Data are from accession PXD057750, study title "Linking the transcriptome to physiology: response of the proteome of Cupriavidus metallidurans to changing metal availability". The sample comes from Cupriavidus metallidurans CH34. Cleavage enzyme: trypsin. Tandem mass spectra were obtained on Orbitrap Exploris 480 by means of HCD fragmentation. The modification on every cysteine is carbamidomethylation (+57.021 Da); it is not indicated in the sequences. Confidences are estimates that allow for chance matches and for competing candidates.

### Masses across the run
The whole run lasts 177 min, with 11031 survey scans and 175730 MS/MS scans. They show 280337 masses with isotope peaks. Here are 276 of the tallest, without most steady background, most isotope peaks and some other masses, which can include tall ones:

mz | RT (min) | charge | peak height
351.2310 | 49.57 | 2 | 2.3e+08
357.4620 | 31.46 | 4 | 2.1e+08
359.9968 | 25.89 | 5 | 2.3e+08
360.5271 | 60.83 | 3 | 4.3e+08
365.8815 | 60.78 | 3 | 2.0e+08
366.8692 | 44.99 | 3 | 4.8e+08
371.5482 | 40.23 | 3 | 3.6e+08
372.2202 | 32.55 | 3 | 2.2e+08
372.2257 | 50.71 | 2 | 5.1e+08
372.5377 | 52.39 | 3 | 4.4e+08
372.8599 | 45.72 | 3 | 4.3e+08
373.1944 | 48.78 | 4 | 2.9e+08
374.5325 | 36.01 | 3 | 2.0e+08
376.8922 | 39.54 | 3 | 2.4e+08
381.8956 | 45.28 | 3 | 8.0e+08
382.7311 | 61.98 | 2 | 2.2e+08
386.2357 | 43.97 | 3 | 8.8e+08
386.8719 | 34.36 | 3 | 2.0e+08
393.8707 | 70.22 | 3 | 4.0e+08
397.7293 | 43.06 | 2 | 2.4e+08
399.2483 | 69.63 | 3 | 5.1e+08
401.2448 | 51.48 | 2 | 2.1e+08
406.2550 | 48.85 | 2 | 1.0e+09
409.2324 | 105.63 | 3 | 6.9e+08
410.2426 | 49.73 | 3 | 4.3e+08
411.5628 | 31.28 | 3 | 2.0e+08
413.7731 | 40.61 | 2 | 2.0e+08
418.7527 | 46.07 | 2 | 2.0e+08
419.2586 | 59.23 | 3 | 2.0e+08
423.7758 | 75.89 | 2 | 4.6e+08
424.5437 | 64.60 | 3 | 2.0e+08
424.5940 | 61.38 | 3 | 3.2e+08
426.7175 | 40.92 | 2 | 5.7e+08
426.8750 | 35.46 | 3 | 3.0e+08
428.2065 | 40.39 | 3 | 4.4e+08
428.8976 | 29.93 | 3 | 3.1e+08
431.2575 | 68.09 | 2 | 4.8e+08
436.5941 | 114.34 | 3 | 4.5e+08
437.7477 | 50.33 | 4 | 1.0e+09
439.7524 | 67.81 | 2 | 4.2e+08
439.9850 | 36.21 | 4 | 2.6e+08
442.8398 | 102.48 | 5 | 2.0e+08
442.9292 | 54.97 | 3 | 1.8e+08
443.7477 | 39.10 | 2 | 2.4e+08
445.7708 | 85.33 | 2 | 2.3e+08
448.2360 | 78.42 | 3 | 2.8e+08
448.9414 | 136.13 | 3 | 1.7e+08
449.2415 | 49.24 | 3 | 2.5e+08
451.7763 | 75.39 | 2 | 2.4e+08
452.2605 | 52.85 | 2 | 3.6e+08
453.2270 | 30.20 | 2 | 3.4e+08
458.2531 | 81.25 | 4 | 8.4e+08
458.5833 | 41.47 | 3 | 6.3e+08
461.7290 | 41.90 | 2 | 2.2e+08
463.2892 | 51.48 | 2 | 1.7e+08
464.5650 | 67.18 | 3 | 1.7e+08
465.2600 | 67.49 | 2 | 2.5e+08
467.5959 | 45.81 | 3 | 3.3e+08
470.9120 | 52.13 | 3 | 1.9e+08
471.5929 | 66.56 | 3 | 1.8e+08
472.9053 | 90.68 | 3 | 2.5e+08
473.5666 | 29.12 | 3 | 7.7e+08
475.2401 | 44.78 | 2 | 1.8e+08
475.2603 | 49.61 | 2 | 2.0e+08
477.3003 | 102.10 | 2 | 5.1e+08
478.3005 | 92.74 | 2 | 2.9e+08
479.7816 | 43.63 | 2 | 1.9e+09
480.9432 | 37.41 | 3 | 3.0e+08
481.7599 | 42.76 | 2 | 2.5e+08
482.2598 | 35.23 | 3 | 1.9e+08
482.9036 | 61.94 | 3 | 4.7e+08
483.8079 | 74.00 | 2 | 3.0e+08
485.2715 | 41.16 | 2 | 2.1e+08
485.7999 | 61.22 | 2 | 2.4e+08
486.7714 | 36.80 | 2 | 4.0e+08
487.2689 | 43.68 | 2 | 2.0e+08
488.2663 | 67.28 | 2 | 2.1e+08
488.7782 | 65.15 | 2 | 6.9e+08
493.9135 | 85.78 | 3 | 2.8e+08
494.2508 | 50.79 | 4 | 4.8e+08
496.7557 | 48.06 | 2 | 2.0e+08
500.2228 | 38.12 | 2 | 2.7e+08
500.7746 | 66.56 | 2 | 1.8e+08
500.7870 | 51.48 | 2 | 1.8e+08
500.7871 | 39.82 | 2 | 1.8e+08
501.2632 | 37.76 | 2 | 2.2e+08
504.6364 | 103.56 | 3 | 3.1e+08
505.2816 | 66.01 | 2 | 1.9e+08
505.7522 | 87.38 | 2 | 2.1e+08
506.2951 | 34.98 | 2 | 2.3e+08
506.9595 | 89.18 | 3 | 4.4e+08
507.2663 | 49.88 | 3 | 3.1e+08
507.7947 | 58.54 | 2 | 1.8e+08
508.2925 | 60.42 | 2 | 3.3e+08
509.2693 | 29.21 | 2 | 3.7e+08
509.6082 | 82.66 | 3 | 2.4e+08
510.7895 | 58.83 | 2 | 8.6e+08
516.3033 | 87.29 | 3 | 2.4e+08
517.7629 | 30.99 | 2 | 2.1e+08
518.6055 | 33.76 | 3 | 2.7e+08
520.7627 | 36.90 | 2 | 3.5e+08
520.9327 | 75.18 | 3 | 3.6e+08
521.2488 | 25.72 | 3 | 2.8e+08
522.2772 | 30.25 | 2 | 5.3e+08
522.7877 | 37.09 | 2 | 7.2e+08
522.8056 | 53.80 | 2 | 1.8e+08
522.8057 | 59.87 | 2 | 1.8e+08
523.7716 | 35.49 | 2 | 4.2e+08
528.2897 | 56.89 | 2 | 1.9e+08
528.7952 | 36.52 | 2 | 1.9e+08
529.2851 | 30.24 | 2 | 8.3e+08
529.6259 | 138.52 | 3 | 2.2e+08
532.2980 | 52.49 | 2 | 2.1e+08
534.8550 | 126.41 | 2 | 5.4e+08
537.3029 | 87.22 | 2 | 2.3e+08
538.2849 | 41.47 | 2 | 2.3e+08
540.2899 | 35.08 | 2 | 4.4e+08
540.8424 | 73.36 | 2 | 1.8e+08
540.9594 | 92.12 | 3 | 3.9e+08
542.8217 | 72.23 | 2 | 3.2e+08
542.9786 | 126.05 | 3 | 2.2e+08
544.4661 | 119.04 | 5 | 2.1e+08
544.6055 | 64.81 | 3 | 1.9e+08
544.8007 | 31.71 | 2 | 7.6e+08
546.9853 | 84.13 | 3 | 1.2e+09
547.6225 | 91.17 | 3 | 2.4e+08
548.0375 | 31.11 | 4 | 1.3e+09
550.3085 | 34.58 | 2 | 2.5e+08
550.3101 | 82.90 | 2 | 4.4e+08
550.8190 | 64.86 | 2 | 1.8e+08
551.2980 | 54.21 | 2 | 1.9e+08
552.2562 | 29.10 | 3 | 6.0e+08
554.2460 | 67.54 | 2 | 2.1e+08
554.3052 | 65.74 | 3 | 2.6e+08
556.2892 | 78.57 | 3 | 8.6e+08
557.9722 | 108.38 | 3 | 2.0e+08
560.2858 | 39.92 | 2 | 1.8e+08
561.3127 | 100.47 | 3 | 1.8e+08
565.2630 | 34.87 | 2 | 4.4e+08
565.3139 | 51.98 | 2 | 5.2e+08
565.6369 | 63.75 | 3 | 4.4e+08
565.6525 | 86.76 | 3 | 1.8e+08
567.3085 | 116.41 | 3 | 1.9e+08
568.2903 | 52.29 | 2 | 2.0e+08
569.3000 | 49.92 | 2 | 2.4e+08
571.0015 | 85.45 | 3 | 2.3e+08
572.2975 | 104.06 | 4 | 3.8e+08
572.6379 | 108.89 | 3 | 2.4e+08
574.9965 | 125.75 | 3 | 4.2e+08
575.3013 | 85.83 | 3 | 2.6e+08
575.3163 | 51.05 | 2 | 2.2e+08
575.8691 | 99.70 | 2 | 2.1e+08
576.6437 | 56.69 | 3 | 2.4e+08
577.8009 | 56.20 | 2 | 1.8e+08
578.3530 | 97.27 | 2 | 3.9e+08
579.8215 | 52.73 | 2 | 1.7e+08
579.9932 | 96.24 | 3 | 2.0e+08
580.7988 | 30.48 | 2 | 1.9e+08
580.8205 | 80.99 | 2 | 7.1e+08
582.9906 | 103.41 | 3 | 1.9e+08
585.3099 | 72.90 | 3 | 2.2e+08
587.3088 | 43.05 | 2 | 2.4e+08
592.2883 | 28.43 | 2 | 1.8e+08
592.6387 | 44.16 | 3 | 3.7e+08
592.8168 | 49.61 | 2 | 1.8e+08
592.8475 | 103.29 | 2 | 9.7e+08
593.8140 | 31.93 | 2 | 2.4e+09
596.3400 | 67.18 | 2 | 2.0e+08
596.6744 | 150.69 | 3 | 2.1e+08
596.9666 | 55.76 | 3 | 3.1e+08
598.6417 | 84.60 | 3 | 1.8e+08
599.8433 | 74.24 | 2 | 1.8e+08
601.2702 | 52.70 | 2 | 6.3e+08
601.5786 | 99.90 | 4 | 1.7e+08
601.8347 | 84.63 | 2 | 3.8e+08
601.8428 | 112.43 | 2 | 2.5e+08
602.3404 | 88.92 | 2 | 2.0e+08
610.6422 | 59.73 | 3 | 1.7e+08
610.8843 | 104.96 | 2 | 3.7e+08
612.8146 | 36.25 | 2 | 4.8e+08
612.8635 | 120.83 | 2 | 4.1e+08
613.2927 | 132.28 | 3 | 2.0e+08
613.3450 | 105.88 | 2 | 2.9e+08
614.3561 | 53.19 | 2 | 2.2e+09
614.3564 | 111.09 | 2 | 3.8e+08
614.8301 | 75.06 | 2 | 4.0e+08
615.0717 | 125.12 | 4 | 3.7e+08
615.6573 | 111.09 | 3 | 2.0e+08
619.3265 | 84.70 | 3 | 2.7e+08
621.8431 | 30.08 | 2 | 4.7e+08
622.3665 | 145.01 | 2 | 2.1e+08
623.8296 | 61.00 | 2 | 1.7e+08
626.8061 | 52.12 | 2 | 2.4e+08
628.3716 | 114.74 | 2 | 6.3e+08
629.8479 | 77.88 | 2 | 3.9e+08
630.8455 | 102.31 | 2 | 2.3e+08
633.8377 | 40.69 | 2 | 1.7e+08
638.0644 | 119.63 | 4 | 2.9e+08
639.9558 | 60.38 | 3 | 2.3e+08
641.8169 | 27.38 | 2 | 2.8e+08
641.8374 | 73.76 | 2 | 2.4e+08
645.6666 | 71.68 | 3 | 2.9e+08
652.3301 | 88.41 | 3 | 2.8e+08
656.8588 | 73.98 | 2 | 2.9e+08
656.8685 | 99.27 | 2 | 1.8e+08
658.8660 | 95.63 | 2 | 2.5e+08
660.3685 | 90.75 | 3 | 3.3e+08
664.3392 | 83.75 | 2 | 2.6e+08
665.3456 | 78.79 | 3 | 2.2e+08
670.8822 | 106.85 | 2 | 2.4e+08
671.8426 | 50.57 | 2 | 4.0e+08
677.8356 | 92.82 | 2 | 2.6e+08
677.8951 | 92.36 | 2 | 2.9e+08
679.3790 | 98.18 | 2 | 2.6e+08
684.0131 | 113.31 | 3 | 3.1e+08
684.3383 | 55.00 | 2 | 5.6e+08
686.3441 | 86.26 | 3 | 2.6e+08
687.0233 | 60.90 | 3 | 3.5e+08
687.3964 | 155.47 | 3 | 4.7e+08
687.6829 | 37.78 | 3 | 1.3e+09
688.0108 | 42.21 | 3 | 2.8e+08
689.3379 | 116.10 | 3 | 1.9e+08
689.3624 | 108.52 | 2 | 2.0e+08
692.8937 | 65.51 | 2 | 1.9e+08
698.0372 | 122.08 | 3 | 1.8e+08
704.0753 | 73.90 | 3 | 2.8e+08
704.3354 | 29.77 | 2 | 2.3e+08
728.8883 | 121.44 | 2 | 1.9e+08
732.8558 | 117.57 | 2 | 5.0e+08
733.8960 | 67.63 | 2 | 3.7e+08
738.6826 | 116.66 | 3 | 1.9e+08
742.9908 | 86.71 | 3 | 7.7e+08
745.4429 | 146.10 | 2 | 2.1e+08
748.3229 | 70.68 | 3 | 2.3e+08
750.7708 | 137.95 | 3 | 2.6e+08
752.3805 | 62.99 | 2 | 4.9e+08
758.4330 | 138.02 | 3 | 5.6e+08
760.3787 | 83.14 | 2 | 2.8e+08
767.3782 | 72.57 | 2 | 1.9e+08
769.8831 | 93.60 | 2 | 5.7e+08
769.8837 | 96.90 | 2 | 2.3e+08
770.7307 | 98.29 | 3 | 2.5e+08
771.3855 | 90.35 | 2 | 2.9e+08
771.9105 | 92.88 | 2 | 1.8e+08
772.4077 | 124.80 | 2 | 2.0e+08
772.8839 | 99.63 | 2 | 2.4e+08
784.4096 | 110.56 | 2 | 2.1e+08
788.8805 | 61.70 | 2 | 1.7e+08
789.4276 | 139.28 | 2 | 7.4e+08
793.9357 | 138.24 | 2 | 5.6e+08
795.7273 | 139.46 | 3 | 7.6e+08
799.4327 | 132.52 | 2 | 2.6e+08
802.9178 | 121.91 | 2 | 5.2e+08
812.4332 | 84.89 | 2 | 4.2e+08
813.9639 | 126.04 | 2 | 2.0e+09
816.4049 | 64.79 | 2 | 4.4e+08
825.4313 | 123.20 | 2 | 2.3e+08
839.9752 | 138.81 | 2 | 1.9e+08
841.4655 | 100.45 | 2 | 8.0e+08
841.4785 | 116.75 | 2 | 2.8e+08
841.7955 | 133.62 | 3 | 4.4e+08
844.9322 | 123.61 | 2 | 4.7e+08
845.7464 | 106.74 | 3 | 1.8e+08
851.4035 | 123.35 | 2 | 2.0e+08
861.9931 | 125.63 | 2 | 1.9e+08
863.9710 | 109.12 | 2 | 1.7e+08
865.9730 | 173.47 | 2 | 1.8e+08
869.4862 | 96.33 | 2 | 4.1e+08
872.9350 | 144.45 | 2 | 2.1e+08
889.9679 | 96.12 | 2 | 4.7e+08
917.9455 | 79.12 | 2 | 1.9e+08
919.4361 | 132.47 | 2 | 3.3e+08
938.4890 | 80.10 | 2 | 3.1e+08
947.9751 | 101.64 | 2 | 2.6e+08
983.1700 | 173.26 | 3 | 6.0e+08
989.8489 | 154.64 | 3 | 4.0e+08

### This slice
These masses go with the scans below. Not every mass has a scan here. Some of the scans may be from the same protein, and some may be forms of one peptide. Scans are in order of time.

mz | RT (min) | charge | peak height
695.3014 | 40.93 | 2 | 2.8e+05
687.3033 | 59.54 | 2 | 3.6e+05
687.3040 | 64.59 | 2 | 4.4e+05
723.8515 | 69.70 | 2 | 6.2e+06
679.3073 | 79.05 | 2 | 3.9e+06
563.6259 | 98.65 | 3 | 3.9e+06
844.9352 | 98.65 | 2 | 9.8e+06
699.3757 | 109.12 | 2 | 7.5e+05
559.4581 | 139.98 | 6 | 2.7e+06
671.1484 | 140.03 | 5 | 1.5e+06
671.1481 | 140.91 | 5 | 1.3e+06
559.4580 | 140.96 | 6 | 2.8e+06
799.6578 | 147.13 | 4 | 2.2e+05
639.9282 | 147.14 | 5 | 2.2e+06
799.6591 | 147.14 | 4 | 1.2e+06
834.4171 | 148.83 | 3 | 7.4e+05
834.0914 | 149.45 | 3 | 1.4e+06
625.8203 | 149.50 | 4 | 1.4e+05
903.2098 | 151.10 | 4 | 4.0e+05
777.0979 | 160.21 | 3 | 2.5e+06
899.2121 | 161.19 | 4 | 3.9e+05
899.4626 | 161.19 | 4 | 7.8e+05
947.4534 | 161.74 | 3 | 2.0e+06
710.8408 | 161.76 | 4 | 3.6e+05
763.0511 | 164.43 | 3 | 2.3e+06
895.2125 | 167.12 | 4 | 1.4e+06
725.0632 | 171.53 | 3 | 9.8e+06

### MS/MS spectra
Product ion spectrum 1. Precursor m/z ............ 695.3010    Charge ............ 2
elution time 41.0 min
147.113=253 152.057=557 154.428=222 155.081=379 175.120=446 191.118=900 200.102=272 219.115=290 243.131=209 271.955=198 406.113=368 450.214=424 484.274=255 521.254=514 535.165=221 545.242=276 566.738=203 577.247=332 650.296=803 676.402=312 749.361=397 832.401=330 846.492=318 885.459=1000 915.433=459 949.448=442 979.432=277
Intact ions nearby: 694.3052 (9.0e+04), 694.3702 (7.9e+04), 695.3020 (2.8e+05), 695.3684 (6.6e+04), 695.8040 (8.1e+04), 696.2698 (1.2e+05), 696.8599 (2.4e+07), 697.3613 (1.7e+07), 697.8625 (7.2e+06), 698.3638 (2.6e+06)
Matched peaks: y1 = 175.120, y4 = 450.214, y5 = 521.254, y6 = 650.296, y7 = 749.361, b2 = 219.115, y8-CH4SO = 832.401, y9-CH4SO = 979.432, y10-H2O(2+) = 577.247, a2 = 191.118
Match: AFQM[Oxidation]M[Oxidation]VEAGSMR (secure, 99%)
Source protein: Octaprenyl diphosphate synthase (ispB, Q1LIP7)

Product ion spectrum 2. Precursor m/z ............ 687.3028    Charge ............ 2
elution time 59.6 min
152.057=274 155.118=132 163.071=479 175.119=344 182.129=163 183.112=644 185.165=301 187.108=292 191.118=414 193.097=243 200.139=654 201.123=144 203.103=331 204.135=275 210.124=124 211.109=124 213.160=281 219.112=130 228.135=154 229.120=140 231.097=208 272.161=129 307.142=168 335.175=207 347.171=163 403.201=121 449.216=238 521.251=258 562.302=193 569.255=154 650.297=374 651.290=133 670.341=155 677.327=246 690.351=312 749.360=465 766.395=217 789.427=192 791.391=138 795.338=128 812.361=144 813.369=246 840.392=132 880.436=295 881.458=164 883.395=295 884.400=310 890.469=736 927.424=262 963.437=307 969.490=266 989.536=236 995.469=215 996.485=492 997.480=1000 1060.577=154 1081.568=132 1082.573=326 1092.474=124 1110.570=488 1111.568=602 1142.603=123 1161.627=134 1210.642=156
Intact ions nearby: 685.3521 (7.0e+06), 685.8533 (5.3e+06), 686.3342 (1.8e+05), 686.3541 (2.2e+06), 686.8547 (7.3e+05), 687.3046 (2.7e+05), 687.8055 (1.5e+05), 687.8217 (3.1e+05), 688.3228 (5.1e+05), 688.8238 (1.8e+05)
Against scan 1, the neutral mass is about 16.00 Da lighter. Recurring here: scan 1's b2, y1, y5, y6 and y7.
Matched peaks: y1 = 175.119, y5 = 521.251, y6 = 650.297, y7 = 749.360, b2 = 219.112, b3 = 347.171, y9-CH4SO = 963.437, a2 = 191.118
Match: AFQMM[Oxidation]VEAGSMR (uncertain, 55%); else AFQM[Oxidation]MVEAGSMR (outside chance, 35%)
Localization is not certain.
Source protein: Octaprenyl diphosphate synthase (ispB, Q1LIP7)

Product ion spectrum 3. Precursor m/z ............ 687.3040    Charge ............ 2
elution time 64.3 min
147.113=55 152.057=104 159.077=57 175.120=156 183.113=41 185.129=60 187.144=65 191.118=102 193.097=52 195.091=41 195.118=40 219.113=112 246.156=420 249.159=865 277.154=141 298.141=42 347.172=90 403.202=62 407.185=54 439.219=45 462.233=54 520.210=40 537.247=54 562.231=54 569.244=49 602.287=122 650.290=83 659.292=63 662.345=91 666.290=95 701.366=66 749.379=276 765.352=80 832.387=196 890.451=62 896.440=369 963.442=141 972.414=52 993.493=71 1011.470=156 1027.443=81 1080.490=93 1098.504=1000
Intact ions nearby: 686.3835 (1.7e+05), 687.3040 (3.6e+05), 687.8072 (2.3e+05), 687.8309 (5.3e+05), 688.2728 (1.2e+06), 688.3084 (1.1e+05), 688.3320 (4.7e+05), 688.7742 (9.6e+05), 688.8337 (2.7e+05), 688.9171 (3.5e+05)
Matched peaks: y1 = 175.120, y5 = 537.247, y6 = 666.290, y7 = 765.352, y9 = 1027.443, b2 = 219.113, b3 = 347.172, y6-CH4SO = 602.287, y9-CH4SO = 963.442, y10-H2O(2+) = 569.244, a2 = 191.118
Match: AFQMMVEAGSM[Oxidation]R (probable, 90%)
Source protein: Octaprenyl diphosphate synthase (ispB, Q1LIP7)
Further peaks fit a co-eluting peptide: YISDFSTVTDAR, charge 2, m/z 687.83; its peaks: y2 = 246.156, b2 = 277.154, y4 = 462.233, y6 = 662.345, y7 = 749.379, y10 = 1098.504

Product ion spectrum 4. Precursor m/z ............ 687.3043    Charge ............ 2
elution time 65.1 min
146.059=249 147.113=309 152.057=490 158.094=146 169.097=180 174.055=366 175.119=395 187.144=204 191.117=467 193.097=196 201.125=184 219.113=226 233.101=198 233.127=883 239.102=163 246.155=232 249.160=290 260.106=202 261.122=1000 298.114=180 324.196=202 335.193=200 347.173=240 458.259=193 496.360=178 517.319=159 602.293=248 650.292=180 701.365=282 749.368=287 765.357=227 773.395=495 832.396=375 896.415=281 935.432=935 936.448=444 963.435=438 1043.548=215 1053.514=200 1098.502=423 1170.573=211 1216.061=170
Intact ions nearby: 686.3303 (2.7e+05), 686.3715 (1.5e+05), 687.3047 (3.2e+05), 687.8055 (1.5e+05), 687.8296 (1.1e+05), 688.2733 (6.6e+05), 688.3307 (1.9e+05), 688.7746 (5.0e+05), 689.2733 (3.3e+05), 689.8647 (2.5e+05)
Same precursor as scan 3. A modification may sit on another residue here, which would move the fragments between the two sites. Recurring here: scan 3's b2, b3 and y1.
Matched peaks: y1 = 175.119, y6 = 650.292, b2 = 219.113, b3 = 347.173, y1-NH3 = 158.094, y8-CH4SO = 832.396, y9-CH4SO = 963.435, a2 = 191.117
Match: AFQMM[Oxidation]VEAGSMR (uncertain, 55%); else AFQM[Oxidation]MVEAGSMR (outside chance, 35%)
Localization is not certain.
Source protein: Octaprenyl diphosphate synthase (ispB, Q1LIP7)

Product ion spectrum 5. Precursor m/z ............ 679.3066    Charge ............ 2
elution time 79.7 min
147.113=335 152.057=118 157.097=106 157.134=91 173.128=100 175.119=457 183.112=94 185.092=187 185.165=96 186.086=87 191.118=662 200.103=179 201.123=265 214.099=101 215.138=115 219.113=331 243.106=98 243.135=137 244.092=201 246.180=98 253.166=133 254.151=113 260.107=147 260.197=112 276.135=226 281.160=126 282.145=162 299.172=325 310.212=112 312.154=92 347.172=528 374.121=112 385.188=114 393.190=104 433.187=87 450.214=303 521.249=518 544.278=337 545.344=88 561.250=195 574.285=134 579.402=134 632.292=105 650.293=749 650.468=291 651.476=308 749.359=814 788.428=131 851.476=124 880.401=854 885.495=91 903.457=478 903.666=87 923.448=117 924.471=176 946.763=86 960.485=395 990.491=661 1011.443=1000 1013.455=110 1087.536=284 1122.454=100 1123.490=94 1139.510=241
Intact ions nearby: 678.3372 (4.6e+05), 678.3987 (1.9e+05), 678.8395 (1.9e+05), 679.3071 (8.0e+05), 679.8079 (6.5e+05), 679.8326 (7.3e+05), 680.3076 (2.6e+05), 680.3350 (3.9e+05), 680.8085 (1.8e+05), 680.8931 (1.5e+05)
Relative to scan 3, the neutral mass is about 15.99 Da lighter. The peaks in common include scan 3's b2, b3 and y1. Moved by the same mass: that scan's y5 to 521.249, y6 to 650.293, y7 to 749.359, y9 to 1011.443.
Matched peaks: y1 = 175.119, y3 = 393.190, y4 = 450.214, y5 = 521.249, y6 = 650.293, y7 = 749.359, y8 = 880.401, y9 = 1011.443, y10 = 1139.510, b2 = 219.113, b3 = 347.172, y4-NH3 = 433.187, y10-H2O(2+) = 561.250, a2 = 191.118, QM internal = 260.107, FQ internal = 276.135
Match: AFQMMVEAGSMR (secure, 99%)
Source protein: Octaprenyl diphosphate synthase (ispB, Q1LIP7)

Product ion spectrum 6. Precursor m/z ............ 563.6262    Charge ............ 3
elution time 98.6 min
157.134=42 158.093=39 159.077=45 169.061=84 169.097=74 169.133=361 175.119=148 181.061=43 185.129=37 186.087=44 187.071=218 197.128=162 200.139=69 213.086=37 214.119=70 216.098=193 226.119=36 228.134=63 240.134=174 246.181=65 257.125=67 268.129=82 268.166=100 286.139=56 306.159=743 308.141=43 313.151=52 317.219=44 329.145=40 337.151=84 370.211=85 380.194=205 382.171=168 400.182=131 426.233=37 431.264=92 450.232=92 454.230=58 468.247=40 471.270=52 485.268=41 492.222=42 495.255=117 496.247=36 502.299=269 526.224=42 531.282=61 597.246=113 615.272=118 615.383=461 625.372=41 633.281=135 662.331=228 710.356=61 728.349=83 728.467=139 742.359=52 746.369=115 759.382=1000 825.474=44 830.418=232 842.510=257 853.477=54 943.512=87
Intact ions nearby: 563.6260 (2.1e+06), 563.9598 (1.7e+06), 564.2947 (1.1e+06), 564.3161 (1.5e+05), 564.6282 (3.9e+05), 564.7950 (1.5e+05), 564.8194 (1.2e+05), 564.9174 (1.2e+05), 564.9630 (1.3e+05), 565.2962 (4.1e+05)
Matched peaks: y1 = 175.119, y2 = 306.159, y4 = 492.222, y6 = 662.331, y7 = 759.382, y7(2+) = 380.194, y8 = 830.418, y9 = 943.512, b2 = 216.098, b7 = 633.281, b8 = 746.369, y1-NH3 = 158.093, y7-NH3 = 742.359, b7-H2O = 615.272, b8-H2O = 728.349, AL-CO internal = 157.134, SA internal = 159.077, AP internal = 169.097, PV-CO internal = 169.133, AL internal = 185.129, AD internal = 187.071, PV internal = 197.128, APV internal = 268.166, PVAAD internal = 454.230
Match: SQSSATALLAPVAADMR (secure, 99%)
Source protein: Octaprenyl diphosphate synthase (ispB, Q1LIP7)

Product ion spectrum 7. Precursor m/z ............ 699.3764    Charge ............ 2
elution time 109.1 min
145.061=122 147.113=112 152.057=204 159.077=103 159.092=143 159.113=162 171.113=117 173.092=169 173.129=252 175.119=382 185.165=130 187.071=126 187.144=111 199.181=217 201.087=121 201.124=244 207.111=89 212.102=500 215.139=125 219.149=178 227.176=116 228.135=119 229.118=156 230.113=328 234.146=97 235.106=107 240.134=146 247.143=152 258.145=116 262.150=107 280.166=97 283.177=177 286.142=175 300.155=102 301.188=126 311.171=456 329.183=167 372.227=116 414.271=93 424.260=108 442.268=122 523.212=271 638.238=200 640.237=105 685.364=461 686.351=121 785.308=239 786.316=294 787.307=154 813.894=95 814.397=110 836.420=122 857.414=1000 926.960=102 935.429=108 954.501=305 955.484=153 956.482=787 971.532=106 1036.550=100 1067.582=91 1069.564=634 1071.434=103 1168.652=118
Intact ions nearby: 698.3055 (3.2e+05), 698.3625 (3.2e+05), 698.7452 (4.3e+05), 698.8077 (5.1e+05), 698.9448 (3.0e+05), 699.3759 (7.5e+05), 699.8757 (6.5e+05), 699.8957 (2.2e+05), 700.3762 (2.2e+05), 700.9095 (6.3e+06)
Matched peaks: y1 = 175.119, y2 = 262.150, y5 = 685.364, y7 = 857.414, y8 = 956.482, y9 = 1069.564, y10 = 1168.652, b3 = 230.113, b4 = 329.183, b5 = 442.268, b3-H2O = 212.102, b4-H2O = 311.171, b5-H2O = 424.260, a4 = 301.188, a5 = 414.271, AS internal = 159.077, ASV-H2O internal = 240.134, ASV internal = 258.145
Match: AASVLVGDFLYSR (secure, 99%)
Source protein: Octaprenyl diphosphate synthase (ispB, Q1LIP7)

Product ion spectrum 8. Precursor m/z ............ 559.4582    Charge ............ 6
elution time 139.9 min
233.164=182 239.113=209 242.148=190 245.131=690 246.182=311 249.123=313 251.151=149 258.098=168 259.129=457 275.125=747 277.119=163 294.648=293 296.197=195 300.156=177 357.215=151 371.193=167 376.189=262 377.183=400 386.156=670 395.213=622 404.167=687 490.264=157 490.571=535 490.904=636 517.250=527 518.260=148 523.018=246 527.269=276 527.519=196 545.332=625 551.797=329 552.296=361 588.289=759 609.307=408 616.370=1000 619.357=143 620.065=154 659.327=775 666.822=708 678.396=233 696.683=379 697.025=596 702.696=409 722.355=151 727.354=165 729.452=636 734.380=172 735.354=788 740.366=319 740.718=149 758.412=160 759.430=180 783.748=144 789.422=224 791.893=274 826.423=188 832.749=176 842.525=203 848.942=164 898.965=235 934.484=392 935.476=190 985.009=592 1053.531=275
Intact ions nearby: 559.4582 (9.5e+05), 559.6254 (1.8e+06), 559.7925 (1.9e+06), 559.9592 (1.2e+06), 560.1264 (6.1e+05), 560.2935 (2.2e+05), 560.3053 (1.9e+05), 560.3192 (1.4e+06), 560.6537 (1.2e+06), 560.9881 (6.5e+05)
Matched peaks: y6 = 789.422, y6(2+) = 395.213, y9(2+) = 551.797, y10(2+) = 609.307, y11(2+) = 666.822, y12(2+) = 735.354, y12(3+) = 490.571, y13(2+) = 791.893, y15(2+) = 898.965, y16(2+) = 934.484, y17(2+) = 985.009, y18(2+) = 1053.531, y18(3+) = 702.696, b2 = 275.125, b3 = 404.167, b4 = 517.250, b4(2+) = 259.129, b5 = 588.289, b5(2+) = 294.648, b6 = 659.327, b3-H2O = 386.156, HT internal = 239.113, AAV internal = 242.148, IH internal = 251.151, EF internal = 277.119, VEF internal = 376.189, y12(3+)+i = 490.904, y9(2+)+i = 552.296
Match: HHELAAVVEFIHTATLLHDDVVDESELRR (secure, 99%)
Source protein: Octaprenyl diphosphate synthase (ispB, Q1LIP7)
Further peaks fit a co-eluting peptide: TFQLYSPLIAGIEVK, charge 3, m/z 560.32; its peaks: y2 = 246.182, b2 = 249.123, b3 = 377.183, b4 = 490.264, y5 = 545.332, y6 = 616.370, y7 = 729.452, b6 = 740.366

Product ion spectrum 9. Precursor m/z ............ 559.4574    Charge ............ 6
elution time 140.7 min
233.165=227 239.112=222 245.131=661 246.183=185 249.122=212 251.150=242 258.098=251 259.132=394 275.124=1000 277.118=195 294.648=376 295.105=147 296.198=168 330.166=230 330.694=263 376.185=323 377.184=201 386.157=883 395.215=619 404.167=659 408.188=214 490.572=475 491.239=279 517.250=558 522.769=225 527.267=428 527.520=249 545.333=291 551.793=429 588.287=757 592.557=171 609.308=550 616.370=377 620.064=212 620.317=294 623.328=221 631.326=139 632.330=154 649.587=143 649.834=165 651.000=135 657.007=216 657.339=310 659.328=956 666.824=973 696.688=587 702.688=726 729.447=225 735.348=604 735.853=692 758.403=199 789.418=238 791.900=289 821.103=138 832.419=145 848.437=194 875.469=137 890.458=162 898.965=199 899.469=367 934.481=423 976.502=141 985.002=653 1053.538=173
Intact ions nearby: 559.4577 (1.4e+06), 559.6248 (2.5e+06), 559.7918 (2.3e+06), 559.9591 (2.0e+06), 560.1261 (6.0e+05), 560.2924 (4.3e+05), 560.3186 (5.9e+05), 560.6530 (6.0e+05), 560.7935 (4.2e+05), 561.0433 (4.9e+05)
Same precursor as scan 8. Shared peaks include that scan's y12(2+), y12(3+), y13(2+), y15(2+), y16(2+), y17(2+), y18(2+) and y18(3+).
Matched peaks: y5(2+) = 330.694, y6 = 789.418, y6(2+) = 395.215, y9(2+) = 551.793, y10(2+) = 609.308, y11(2+) = 666.824, y12(2+) = 735.348, y12(3+) = 490.572, y13(2+) = 791.900, y14(2+) = 848.437, y15(2+) = 898.965, y16(2+) = 934.481, y16(3+) = 623.328, y17(2+) = 985.002, y17(3+) = 657.007, y18(2+) = 1053.538, y18(3+) = 702.688, y21(3+) = 832.419, b2 = 275.124, b3 = 404.167, b4 = 517.250, b4(2+) = 259.132, b5 = 588.287, b5(2+) = 294.648, b6 = 659.328, b6(2+) = 330.166, b7 = 758.403, y15-NH3(2+) = 890.458, y17-NH3(2+) = 976.502, b3-H2O = 386.157, HT internal = 239.112, EF-CO internal = 249.122, IH internal = 251.150, EF internal = 277.118, VEF internal = 376.185, y17(3+)+i = 657.339, y12(2+)+i = 735.853, y15(2+)+i = 899.469
Match: HHELAAVVEFIHTATLLHDDVVDESELRR (secure, 99%)
Source protein: Octaprenyl diphosphate synthase (ispB, Q1LIP7)

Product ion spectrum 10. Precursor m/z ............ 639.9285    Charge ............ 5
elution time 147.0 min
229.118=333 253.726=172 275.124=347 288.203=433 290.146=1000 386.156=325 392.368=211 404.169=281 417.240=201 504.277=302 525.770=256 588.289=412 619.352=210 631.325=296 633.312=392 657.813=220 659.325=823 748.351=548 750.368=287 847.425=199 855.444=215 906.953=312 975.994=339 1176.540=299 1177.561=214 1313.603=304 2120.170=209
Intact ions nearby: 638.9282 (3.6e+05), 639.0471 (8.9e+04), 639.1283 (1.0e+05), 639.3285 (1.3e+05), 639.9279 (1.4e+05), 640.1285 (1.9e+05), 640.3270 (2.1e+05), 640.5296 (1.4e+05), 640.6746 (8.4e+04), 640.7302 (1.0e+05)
Relative to scan 9, the neutral mass is about 156.09 Da lighter. Shared peaks include scan 9's b2, b3, b5 and b6. Shifted by that mass, divided by the ion's charge: that scan's y6 to 633.312 (y5 here), y17(2+) to 906.953 (y16(2+) here).
Matched peaks: y2 = 288.203, y3 = 417.240, y4 = 504.277, y5 = 633.312, y6 = 748.351, y7 = 847.425, y10 = 1176.540, y11 = 1313.603, y16(2+) = 906.953, b2 = 275.124, b3 = 404.169, b5 = 588.289, b6 = 659.325, b3-H2O = 386.156, VE internal = 229.118
Match: HHELAAVVEFIHTATLLHDDVVDESELR (probable, 90%)
Source protein: Octaprenyl diphosphate synthase (ispB, Q1LIP7)

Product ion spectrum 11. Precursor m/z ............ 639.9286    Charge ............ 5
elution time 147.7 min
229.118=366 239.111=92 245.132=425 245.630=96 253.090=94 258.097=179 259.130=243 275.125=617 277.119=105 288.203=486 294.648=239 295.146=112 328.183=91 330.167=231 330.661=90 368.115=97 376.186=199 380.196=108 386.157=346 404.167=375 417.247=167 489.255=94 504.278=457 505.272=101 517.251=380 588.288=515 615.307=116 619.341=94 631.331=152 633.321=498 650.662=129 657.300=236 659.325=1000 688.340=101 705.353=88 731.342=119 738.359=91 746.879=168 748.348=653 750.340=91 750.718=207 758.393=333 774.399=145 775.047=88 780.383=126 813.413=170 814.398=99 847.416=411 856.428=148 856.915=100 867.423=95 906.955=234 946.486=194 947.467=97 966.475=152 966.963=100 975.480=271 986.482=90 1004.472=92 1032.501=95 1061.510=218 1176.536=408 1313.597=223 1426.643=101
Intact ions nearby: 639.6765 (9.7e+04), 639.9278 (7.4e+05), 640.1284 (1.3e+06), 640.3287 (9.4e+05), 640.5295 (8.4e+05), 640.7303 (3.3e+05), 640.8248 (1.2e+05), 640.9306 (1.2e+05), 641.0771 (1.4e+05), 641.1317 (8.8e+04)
The same precursor as scan 10. Recurring here: scan 10's y3, y4, y5, y6, y7, y10, y11 and y16(2+).
Matched peaks: y2 = 288.203, y3 = 417.247, y4 = 504.278, y5 = 633.321, y6 = 748.348, y7 = 847.416, y8 = 946.486, y9 = 1061.510, y10 = 1176.536, y11 = 1313.597, y11(2+) = 657.300, y15(2+) = 856.428, y16(2+) = 906.955, y17(2+) = 975.480, y17(3+) = 650.662, y20(3+) = 780.383, y21(3+) = 813.413, b2 = 275.125, b3 = 404.167, b4 = 517.251, b4(2+) = 259.130, b5 = 588.288, b5(2+) = 294.648, b6 = 659.325, b6(2+) = 330.167, b7 = 758.393, b20(3+) = 750.718, y5-H2O = 615.307, y17-H2O(2+) = 966.475, y17-NH3(2+) = 966.963, b3-H2O = 386.157, a4 = 489.255, a6 = 631.331, VE internal = 229.118, EF internal = 277.119, VEF internal = 376.186
Match: HHELAAVVEFIHTATLLHDDVVDESELR (secure, 99%)
Source protein: Octaprenyl diphosphate synthase (ispB, Q1LIP7)

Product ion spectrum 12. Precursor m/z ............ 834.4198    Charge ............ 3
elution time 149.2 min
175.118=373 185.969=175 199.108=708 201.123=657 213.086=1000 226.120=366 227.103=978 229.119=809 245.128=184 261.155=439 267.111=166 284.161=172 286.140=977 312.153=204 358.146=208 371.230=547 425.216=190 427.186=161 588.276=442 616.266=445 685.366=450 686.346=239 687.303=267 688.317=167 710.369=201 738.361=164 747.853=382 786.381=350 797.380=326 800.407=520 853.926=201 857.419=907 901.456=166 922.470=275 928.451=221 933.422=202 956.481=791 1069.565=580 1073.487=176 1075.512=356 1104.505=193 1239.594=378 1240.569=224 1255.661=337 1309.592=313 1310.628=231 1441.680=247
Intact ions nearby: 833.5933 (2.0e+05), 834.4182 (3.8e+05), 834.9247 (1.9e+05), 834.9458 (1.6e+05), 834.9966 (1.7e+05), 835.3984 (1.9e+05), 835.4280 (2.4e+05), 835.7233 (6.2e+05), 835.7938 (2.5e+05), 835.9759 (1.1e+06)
Compared with scan 7, the neutral mass is about 1103.50 Da heavier. Recurring here: that scan's y1, y5, y7, y8 and y9.
Matched peaks: y1 = 175.118, y3 = 425.216, y5 = 685.366, y6 = 800.407, y7 = 857.419, y8 = 956.481, y9 = 1069.565, y11 = 1255.661, b6 = 616.266, b7 = 687.303, b8 = 786.381, b11 = 1104.505, b12(2+) = 588.276, y2-NH3 = 245.128, N[Deamidated]AV internal = 286.140, ASVL internal = 371.230
Match: GRDTAN[Deamidated]AVFGNAASVLVGDFLYSR (probable, 95%)
Source protein: Octaprenyl diphosphate synthase (ispB, Q1LIP7)

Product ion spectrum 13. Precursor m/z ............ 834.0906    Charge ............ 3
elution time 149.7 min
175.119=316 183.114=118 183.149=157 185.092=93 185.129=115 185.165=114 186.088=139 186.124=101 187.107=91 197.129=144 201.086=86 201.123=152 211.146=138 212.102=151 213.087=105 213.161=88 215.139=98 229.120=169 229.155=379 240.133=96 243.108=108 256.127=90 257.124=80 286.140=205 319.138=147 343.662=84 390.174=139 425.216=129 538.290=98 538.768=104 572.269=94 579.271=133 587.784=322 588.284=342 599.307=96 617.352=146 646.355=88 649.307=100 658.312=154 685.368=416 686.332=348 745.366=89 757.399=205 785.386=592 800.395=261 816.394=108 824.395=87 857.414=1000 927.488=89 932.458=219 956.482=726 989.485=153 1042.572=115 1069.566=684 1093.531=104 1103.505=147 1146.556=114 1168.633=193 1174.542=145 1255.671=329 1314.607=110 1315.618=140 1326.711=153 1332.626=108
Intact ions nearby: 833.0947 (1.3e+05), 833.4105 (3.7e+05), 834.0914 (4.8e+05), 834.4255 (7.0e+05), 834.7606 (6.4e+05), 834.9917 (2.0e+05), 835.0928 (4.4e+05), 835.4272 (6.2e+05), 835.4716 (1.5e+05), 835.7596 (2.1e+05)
Against scan 12, this peptide measures about 0.99 Da lighter. Recurring here: that scan's y1, y3, y5, y6, y7, y8, y9 and y11. Moved by the same mass, divided by the ion's charge: scan 12's b8 to 785.386, b11 to 1103.505, b12(2+) to 587.784.
Matched peaks: y1 = 175.119, y3 = 425.216, y4 = 538.290, y5 = 685.368, y6 = 800.395, y7 = 857.414, y8 = 956.482, y9 = 1069.566, y10 = 1168.633, y11 = 1255.671, y12 = 1326.711, b7 = 686.332, b7(2+) = 343.662, b8 = 785.386, b9 = 932.458, b10 = 989.485, b11 = 1103.505, b12 = 1174.542, b12(2+) = 587.784, b14 = 1332.626, b12-NH3(2+) = 579.271, b14-H2O = 1314.607, b14-NH3 = 1315.618, b14-NH3(2+) = 658.312, a8 = 757.399, VL-CO internal = 185.165, AN internal = 186.088, SV internal = 187.107, VL internal = 213.161, GNA internal = 243.108, ANA internal = 257.124, FGN internal = 319.138, FGNA internal = 390.174, b12(2+)+i = 588.284
Match: GRDTANAVFGNAASVLVGDFLYSR (secure, 99%)
Source protein: Octaprenyl diphosphate synthase (ispB, Q1LIP7)

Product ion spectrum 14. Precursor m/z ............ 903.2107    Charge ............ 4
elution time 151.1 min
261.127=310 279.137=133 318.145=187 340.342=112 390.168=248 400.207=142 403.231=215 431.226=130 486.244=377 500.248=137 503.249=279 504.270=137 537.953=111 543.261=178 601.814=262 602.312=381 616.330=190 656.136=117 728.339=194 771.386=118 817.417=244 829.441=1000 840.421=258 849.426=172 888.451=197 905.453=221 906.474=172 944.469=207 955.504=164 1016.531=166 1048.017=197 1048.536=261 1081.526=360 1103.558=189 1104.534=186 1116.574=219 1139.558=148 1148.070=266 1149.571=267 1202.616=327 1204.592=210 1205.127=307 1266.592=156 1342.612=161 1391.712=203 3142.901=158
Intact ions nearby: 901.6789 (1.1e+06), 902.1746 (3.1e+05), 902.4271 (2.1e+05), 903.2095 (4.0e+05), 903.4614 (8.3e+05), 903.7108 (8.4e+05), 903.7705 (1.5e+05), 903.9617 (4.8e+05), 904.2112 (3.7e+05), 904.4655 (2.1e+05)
Matched peaks: y3 = 403.231, y4 = 504.270, y7 = 829.441, y8 = 944.469, y9 = 1081.526, y11 = 1342.612, y12(2+) = 728.339, y15(2+) = 905.453, y18(2+) = 1048.017, y20(2+) = 1148.070, y21(2+) = 1204.592, b2 = 261.127, b3 = 390.168, b4 = 503.249, b5 = 616.330, b7 = 817.417, b8 = 888.451, b10 = 1103.558, b11 = 1202.616, y14-NH3(2+) = 840.421, y20-NH3(2+) = 1139.558
Match: IM[Oxidation]EILSNATNVIAEGEVLQLLNM[Oxidation]HDPEVTVER (secure, 99%)
Source protein: Octaprenyl diphosphate synthase (ispB, Q1LIP7)

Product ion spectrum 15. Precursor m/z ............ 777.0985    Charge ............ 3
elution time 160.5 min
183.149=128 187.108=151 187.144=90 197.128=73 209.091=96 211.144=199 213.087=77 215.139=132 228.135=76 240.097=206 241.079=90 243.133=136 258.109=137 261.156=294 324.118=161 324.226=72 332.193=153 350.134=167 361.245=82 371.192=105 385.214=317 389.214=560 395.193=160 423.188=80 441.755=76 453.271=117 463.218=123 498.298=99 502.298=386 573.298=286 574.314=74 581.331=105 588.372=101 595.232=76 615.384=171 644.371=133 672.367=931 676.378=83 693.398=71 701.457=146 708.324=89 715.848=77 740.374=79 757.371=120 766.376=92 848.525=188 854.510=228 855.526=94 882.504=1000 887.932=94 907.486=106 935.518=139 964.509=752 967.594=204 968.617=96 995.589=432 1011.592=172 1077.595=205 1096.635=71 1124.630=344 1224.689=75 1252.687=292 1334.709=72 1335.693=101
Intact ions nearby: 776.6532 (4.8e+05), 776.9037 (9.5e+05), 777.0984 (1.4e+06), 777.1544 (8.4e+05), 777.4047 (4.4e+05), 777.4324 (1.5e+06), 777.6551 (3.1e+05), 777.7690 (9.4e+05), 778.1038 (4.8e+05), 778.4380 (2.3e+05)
Matched peaks: y3 = 261.156, y4 = 332.193, y5 = 389.214, y6 = 502.298, y7 = 615.384, y9 = 907.486, y10 = 964.509, y11 = 1077.595, b5 = 573.298, b6 = 672.367, b7(2+) = 385.214, b8 = 882.504, b8(2+) = 441.755, b9 = 995.589, b9(2+) = 498.298, b10 = 1124.630, b11 = 1252.687, y2-NH3 = 187.108, a6 = 644.371, a8 = 854.510, a9 = 967.594, a10 = 1096.635, a11 = 1224.689, PL-CO internal = 183.149, VP internal = 197.128, PL internal = 211.144, IE-CO internal = 215.139, EQ-H2O internal = 240.097, IE internal = 243.133, EQ internal = 258.109, PLI internal = 324.226, GEY internal = 350.134, IEQ internal = 371.192, PLIE internal = 453.271, IGEY internal = 463.218, PLIEQ internal = 581.331
Match: RLSSEVPLIEQIGEYIIGAGGK (secure, 99%)
Source protein: Octaprenyl diphosphate synthase (ispB, Q1LIP7)
Further peaks fit a co-eluting peptide: QPDVDGIVITHGTDTIEETAYFLNLTLK, charge 4, m/z 776.65; its peaks: y3 = 361.245, y5 = 588.372, y6 = 701.457, y7 = 848.525, y8 = 1011.592

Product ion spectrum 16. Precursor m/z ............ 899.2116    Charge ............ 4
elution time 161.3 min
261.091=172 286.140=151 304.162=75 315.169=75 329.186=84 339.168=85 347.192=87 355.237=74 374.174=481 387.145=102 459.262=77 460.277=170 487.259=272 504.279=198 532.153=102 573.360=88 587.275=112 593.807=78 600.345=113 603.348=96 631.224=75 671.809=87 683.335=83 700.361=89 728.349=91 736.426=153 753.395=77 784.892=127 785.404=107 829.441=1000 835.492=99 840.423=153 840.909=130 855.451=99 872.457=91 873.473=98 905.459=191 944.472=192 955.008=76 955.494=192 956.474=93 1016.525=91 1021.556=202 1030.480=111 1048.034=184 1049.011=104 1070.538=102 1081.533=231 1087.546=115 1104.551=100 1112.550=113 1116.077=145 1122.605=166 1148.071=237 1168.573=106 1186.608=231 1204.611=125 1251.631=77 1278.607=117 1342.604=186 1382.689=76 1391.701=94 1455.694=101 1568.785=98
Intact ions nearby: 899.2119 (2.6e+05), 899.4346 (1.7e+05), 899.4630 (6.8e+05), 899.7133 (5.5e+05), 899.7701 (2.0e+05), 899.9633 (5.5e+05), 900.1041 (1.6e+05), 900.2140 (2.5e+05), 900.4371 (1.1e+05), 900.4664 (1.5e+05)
Relative to scan 14, this peptide measures about 16.00 Da lighter. The peaks in common include scan 14's y8, y9, y11, y12(2+), y15(2+), y18(2+), y20(2+) and y21(2+). Moved by the same mass: that scan's b3 to 374.174, b4 to 487.259, b5 to 600.345, b8 to 872.457, b10 to 1087.546.
Matched peaks: y2 = 304.162, y4 = 504.279, y5 = 603.348, y7 = 829.441, y8 = 944.472, y9 = 1081.533, y11 = 1342.604, y11(2+) = 671.809, y12 = 1455.694, y12(2+) = 728.349, y13 = 1568.785, y13(2+) = 784.892, y15(2+) = 905.459, y16(2+) = 955.008, y18(2+) = 1048.034, y19(2+) = 1112.550, y20(2+) = 1148.071, y21(2+) = 1204.611, b3 = 374.174, b4 = 487.259, b5 = 600.345, b8 = 872.457, b10 = 1087.546, b11 = 1186.608, y11-CH4SO = 1278.607, y12-CH4SO = 1391.701, y20-CH4SO(2+) = 1116.077, b9-H2O = 955.494, b9-NH3 = 956.474, a4 = 459.262, ME internal = 261.091, GEV internal = 286.140, LSN internal = 315.169, LQL internal = 355.237
Match: IMEILSNATNVIAEGEVLQLLNM[Oxidation]HDPEVTVER (secure, 99%)
Source protein: Octaprenyl diphosphate synthase (ispB, Q1LIP7)
Further peaks fit a co-eluting peptide: DEDGDVLGVTALEMETGEVYILEAK, charge 3, m/z 899.44; its peaks: y3 = 347.192, y4 = 460.277, b5 = 532.153, y5 = 573.360, b6 = 631.224, y6 = 736.426, y7 = 835.492, y9 = 1021.556, y10 = 1122.605, y12 = 1382.689

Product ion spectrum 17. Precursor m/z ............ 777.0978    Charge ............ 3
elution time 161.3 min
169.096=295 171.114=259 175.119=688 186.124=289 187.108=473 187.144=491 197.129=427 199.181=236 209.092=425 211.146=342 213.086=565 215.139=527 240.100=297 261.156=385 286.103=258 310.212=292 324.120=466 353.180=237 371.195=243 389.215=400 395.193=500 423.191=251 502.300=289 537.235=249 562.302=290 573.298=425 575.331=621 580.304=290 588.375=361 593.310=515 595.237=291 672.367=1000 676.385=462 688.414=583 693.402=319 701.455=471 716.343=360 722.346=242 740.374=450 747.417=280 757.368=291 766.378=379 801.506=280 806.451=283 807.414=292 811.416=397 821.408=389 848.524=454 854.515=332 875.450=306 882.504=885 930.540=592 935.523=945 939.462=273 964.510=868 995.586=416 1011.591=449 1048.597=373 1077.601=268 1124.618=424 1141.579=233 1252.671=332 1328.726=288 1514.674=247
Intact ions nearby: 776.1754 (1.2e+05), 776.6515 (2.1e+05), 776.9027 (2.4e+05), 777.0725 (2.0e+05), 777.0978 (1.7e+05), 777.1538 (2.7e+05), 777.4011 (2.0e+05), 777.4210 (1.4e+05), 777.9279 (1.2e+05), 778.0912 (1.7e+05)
Same precursor as scan 15. Recurring here: that scan's b6, b8, b9, y3, y5, y6, y10 and y11.
Matched peaks: y3 = 261.156, y5 = 389.215, y6 = 502.300, y10 = 964.510, y11 = 1077.601, b5 = 573.298, b6 = 672.367, b8 = 882.504, b9 = 995.586, y2-H2O = 186.124, y2-NH3 = 187.108, a8 = 854.515, VPL internal = 310.212, IEQ-H2O internal = 353.180, IEQ internal = 371.195
Match: RLSSEVPLIEQIGEYIIGAGGK (probable, 90%)
Source protein: Octaprenyl diphosphate synthase (ispB, Q1LIP7)

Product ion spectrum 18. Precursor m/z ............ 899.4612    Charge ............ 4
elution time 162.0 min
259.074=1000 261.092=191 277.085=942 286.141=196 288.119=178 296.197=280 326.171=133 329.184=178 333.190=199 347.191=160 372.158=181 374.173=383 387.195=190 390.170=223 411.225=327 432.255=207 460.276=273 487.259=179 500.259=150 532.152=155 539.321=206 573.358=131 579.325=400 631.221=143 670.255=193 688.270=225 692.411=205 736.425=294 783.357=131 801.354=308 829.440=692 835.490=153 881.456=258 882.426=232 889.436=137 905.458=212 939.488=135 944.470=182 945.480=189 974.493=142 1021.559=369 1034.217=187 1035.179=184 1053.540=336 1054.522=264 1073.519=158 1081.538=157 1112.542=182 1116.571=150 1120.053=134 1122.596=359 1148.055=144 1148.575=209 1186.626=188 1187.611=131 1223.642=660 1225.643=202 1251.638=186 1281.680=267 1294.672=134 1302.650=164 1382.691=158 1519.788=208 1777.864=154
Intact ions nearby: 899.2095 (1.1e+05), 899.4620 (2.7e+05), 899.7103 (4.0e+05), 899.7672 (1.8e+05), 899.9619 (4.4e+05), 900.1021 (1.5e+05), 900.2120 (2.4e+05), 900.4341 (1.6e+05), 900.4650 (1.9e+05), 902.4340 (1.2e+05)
Matched peaks: y7 = 829.440, y8 = 944.470, y9 = 1081.538, y15(2+) = 905.458, y19(2+) = 1112.542, y20(2+) = 1148.055, b3 = 374.173, b4 = 487.259, b11 = 1186.626, y23-NH3(2+) = 1302.650, b12-H2O = 1281.680, y8+i = 945.480
Match: IMEILSNATNVIAEGEVLQLLNM[Oxidation]HDPEVTVER selected as M+1 (probable, 90%)
Source protein: Octaprenyl diphosphate synthase (ispB, Q1LIP7)

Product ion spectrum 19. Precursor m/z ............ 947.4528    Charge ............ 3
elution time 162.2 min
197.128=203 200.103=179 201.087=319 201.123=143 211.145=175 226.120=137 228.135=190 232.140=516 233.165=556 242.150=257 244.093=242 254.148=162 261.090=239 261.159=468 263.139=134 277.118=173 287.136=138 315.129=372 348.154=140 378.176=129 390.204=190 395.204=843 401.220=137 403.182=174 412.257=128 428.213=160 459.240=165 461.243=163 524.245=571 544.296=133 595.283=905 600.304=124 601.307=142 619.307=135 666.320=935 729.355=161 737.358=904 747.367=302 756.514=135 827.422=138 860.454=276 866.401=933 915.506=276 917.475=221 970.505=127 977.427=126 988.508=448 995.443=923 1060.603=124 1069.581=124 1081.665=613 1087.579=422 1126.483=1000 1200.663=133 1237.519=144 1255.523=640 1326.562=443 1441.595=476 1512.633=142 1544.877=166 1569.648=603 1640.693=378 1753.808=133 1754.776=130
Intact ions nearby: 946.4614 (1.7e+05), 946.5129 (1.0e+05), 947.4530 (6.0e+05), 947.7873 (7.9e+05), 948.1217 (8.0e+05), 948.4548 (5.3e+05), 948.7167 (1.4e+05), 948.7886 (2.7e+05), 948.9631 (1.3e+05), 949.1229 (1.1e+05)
Matched peaks: y2 = 232.140, y3 = 395.204, y4 = 524.245, y5 = 595.283, y6 = 666.320, y7 = 737.358, y8 = 866.401, y9 = 995.443, y10 = 1126.483, y11 = 1255.523, y12 = 1326.562, y13 = 1441.595, y14 = 1512.633, y15 = 1569.648, y16 = 1640.693, b2 = 261.159, b3 = 390.204, b4 = 461.243, b6 = 619.307, b7 = 747.367, b8 = 860.454, b9 = 917.475, b10 = 988.508, b11 = 1087.579, b12 = 1200.663, y3-NH3 = 378.176, y9-H2O = 977.427, y11-H2O = 1237.519, b7-H2O = 729.355, b10-H2O = 970.505, a2 = 233.165, AQ internal = 200.103, EA internal = 201.087, GAV internal = 228.135, QL internal = 242.150, GAD internal = 244.093, EM internal = 261.090, FE internal = 277.118, SAQ internal = 287.136, AGAD internal = 315.129, FEA internal = 348.154
Match: LFEASAQLGAVLAGADAEMEEAAAEYGR (secure, 99%)
Source protein: Octaprenyl diphosphate synthase (ispB, Q1LIP7)

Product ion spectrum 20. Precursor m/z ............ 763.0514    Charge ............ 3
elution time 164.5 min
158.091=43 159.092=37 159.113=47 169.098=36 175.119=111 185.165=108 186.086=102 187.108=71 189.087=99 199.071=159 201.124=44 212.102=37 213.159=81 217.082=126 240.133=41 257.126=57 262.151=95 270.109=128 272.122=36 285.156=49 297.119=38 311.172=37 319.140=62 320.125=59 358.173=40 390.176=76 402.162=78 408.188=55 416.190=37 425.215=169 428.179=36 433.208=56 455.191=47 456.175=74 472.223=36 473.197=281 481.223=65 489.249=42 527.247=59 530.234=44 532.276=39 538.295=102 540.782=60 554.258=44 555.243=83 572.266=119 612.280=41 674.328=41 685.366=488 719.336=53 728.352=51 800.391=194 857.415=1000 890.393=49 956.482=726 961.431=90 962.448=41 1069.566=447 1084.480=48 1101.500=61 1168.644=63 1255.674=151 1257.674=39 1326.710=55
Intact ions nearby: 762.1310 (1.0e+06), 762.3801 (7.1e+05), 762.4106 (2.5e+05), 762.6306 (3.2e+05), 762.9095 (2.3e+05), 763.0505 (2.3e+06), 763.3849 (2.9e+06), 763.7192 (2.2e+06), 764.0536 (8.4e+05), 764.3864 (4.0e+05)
Against scan 13, the neutral mass is about 213.12 Da lighter. Recurring here: that scan's y5, y6, y7, y8, y9, y10, y11 and y12. Moved by the same mass: scan 13's b8 to 572.266 (b6 here), b9 to 719.336 (b7 here), b11 to 890.393 (b9 here), b12 to 961.431 (b10 here).
Matched peaks: y1 = 175.119, y2 = 262.151, y3 = 425.215, y4 = 538.295, y5 = 685.366, y6 = 800.391, y7 = 857.415, y8 = 956.482, y9 = 1069.566, y10 = 1168.644, y11 = 1255.674, y12 = 1326.710, b2 = 217.082, b4 = 402.162, b5 = 473.197, b6 = 572.266, b7 = 719.336, b9 = 890.393, b10 = 961.431, y1-NH3 = 158.091, y3-NH3 = 408.188, b2-H2O = 199.071, b3-H2O = 270.109, b5-H2O = 455.191, b5-NH3 = 456.175, b6-H2O = 554.258, b6-NH3 = 555.243, b12-H2O = 1101.500, a2 = 189.087, SV-CO internal = 159.113, SV-H2O internal = 169.098, VL-CO internal = 185.165, AN internal = 186.086, SV internal = 187.108, VL internal = 213.159, ANA internal = 257.126, VGD internal = 272.122, NAV internal = 285.156, FGN internal = 319.140, GDF internal = 320.125, TANA internal = 358.173, FGNA internal = 390.176, GDFL internal = 433.208
Match: DTANAVFGNAASVLVGDFLYSR (secure, 99%)
Source protein: Octaprenyl diphosphate synthase (ispB, Q1LIP7)

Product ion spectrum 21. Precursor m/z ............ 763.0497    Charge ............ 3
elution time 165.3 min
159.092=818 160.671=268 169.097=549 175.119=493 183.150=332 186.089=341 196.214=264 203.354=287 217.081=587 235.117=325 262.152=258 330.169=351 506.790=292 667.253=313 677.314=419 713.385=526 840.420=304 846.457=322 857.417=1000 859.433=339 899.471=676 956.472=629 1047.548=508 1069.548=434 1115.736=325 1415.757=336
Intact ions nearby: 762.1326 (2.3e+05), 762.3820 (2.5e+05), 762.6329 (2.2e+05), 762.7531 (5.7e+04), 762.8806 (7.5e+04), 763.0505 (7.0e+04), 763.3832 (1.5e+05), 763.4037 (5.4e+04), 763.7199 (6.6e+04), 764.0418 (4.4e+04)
Same precursor as scan 20. The peaks in common include scan 20's b2, y1, y2, y7, y8 and y9.
Matched peaks: y1 = 175.119, y2 = 262.152, y7 = 857.417, y8 = 956.472, y9 = 1069.548, b2 = 217.081, y17-NH3(2+) = 899.471
Match: DTANAVFGNAASVLVGDFLYSR (probable, 90%)
Source protein: Octaprenyl diphosphate synthase (ispB, Q1LIP7)

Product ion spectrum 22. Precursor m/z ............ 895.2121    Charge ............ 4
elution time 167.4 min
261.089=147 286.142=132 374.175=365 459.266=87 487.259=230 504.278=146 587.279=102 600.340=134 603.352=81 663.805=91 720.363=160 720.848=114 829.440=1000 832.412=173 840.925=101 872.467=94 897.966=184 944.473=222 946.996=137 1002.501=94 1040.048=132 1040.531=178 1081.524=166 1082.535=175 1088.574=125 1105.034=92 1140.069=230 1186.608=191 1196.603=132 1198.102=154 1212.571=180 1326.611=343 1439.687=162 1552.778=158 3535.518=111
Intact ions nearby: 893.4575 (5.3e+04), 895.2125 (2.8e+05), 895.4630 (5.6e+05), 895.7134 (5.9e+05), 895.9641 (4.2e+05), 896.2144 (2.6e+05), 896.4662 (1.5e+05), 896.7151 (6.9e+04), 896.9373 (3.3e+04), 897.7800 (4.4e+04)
Relative to scan 16, the neutral mass is about 16.00 Da lighter. Recurring here: scan 16's b5, b8, b11, y4, y5, y7, y8 and y9. Moved by the same mass, divided by the ion's charge: that scan's y11 to 1326.611, y11(2+) to 663.805, y12 to 1439.687, y12(2+) to 720.363, y13 to 1552.778.
Matched peaks: y4 = 504.278, y5 = 603.352, y7 = 829.440, y8 = 944.473, y9 = 1081.524, y10 = 1212.571, y11 = 1326.611, y11(2+) = 663.805, y12 = 1439.687, y12(2+) = 720.363, y13 = 1552.778, y14(2+) = 840.925, y16(2+) = 946.996, y18(2+) = 1040.048, y20(2+) = 1140.069, y21(2+) = 1196.603, b3 = 374.175, b4 = 487.259, b5 = 600.340, b8 = 872.467, b11 = 1186.608, y14-NH3(2+) = 832.412, y17-H2O(2+) = 1002.501, a4 = 459.266, ME internal = 261.089, GEV internal = 286.142, y9+i = 1082.535
Match: IMEILSNATNVIAEGEVLQLLNMHDPEVTVER (secure, 99%)
Source protein: Octaprenyl diphosphate synthase (ispB, Q1LIP7)

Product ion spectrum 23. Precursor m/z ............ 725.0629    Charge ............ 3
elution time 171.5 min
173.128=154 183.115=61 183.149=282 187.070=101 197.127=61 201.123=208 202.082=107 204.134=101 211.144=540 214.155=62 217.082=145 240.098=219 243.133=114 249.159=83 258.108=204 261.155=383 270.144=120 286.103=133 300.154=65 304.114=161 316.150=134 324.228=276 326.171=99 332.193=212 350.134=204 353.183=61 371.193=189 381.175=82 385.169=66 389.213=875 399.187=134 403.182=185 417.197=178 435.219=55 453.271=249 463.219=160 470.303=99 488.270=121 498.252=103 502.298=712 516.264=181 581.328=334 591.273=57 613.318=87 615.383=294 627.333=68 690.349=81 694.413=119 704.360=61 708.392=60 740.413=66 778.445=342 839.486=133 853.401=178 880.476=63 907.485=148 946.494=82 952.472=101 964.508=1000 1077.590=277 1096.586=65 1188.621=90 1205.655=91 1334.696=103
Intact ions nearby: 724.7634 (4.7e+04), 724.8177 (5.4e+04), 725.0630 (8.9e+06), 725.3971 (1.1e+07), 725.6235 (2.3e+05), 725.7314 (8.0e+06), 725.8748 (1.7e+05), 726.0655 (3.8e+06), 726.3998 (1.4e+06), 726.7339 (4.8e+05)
Relative to scan 17, this peptide measures about 156.10 Da lighter. Recurring here: that scan's y3, y5, y6, y10 and y11. Moved by the same mass: scan 17's b5 to 417.197 (b4 here), b6 to 516.264 (b5 here), b9 to 839.486 (b8 here).
Matched peaks: y2 = 204.134, y3 = 261.155, y4 = 332.193, y5 = 389.213, y6 = 502.298, y7 = 615.383, y8 = 778.445, y9 = 907.485, y10 = 964.508, y11 = 1077.590, y12 = 1205.655, y13 = 1334.696, b2 = 201.123, b4 = 417.197, b5 = 516.264, b6 = 613.318, b8 = 839.486, b10 = 1096.586, y10-H2O = 946.494, y12-NH3 = 1188.621, b2-H2O = 183.115, b3-H2O = 270.144, b4-H2O = 399.187, b5-H2O = 498.252, b7-H2O = 708.392, a2 = 173.128, a5 = 488.270, PL-CO internal = 183.149, GE internal = 187.070, VP internal = 197.127, PL internal = 211.144, SE internal = 217.082, EQ-H2O internal = 240.098, IE internal = 243.133, EQ internal = 258.108, SSE-H2O internal = 286.103, IGE internal = 300.154, SSE internal = 304.114, SEV internal = 316.150, PLI internal = 324.228, EVP internal = 326.171, GEY internal = 350.134, IEQ-H2O internal = 353.183, IEQ internal = 371.193, SSEV internal = 403.182, PLIE internal = 453.271, IGEY internal = 463.219, PLIEQ internal = 581.328, PLIEQI internal = 694.413
Match: LSSEVPLIEQIGEYIIGAGGK (secure, 99%)
Source protein: Octaprenyl diphosphate synthase (ispB, Q1LIP7)

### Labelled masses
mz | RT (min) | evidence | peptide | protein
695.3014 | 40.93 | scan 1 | AFQM[Oxidation]M[Oxidation]VEAGSMR | ispB
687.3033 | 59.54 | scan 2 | AFQMM[Oxidation]VEAGSMR (site uncertain) | ispB
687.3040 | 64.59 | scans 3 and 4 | AFQMMVEAGSM[Oxidation]R | ispB
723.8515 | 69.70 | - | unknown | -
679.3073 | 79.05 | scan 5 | AFQMMVEAGSMR | ispB
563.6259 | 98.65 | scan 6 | SQSSATALLAPVAADMR | ispB
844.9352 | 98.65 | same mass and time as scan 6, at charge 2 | SQSSATALLAPVAADMR | ispB
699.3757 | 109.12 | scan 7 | AASVLVGDFLYSR | ispB
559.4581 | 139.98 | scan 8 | HHELAAVVEFIHTATLLHDDVVDESELRR | ispB
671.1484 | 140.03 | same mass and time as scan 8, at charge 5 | HHELAAVVEFIHTATLLHDDVVDESELRR | ispB
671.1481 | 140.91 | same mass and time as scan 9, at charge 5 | HHELAAVVEFIHTATLLHDDVVDESELRR | ispB
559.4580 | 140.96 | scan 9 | HHELAAVVEFIHTATLLHDDVVDESELRR | ispB
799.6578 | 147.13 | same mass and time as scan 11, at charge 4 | HHELAAVVEFIHTATLLHDDVVDESELR | ispB
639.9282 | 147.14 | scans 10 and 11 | HHELAAVVEFIHTATLLHDDVVDESELR | ispB
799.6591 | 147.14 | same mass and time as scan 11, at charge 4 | HHELAAVVEFIHTATLLHDDVVDESELR | ispB
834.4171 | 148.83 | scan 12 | GRDTAN[Deamidated]AVFGNAASVLVGDFLYSR | ispB
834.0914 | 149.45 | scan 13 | GRDTANAVFGNAASVLVGDFLYSR | ispB
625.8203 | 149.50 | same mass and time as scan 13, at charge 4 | GRDTANAVFGNAASVLVGDFLYSR | ispB
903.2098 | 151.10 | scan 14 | IM[Oxidation]EILSNATNVIAEGEVLQLLNM[Oxidation]HDPEVTVER | ispB
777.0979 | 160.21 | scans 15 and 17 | RLSSEVPLIEQIGEYIIGAGGK | ispB
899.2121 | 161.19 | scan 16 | IMEILSNATNVIAEGEVLQLLNM[Oxidation]HDPEVTVER | ispB
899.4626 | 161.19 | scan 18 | IMEILSNATNVIAEGEVLQLLNM[Oxidation]HDPEVTVER selected as M+1 | ispB
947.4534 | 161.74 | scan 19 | LFEASAQLGAVLAGADAEMEEAAAEYGR | ispB
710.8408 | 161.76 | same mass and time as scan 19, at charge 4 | LFEASAQLGAVLAGADAEMEEAAAEYGR | ispB
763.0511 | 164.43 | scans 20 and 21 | DTANAVFGNAASVLVGDFLYSR | ispB
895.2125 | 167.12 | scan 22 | IMEILSNATNVIAEGEVLQLLNMHDPEVTVER | ispB
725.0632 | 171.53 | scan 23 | LSSEVPLIEQIGEYIIGAGGK | ispB

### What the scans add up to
- Scans 1, 2, 3, 4, 5, 6, 7, 8, 9, 10, 11, 12, 13, 14, 15, 16, 17, 18, 19, 20, 21, 22 and 23: 11 peptides of Octaprenyl diphosphate synthase (ispB, Q1LIP7). These scans cover residues 2-18, 27-48, 69-165 and 177-204 of its 325 residues.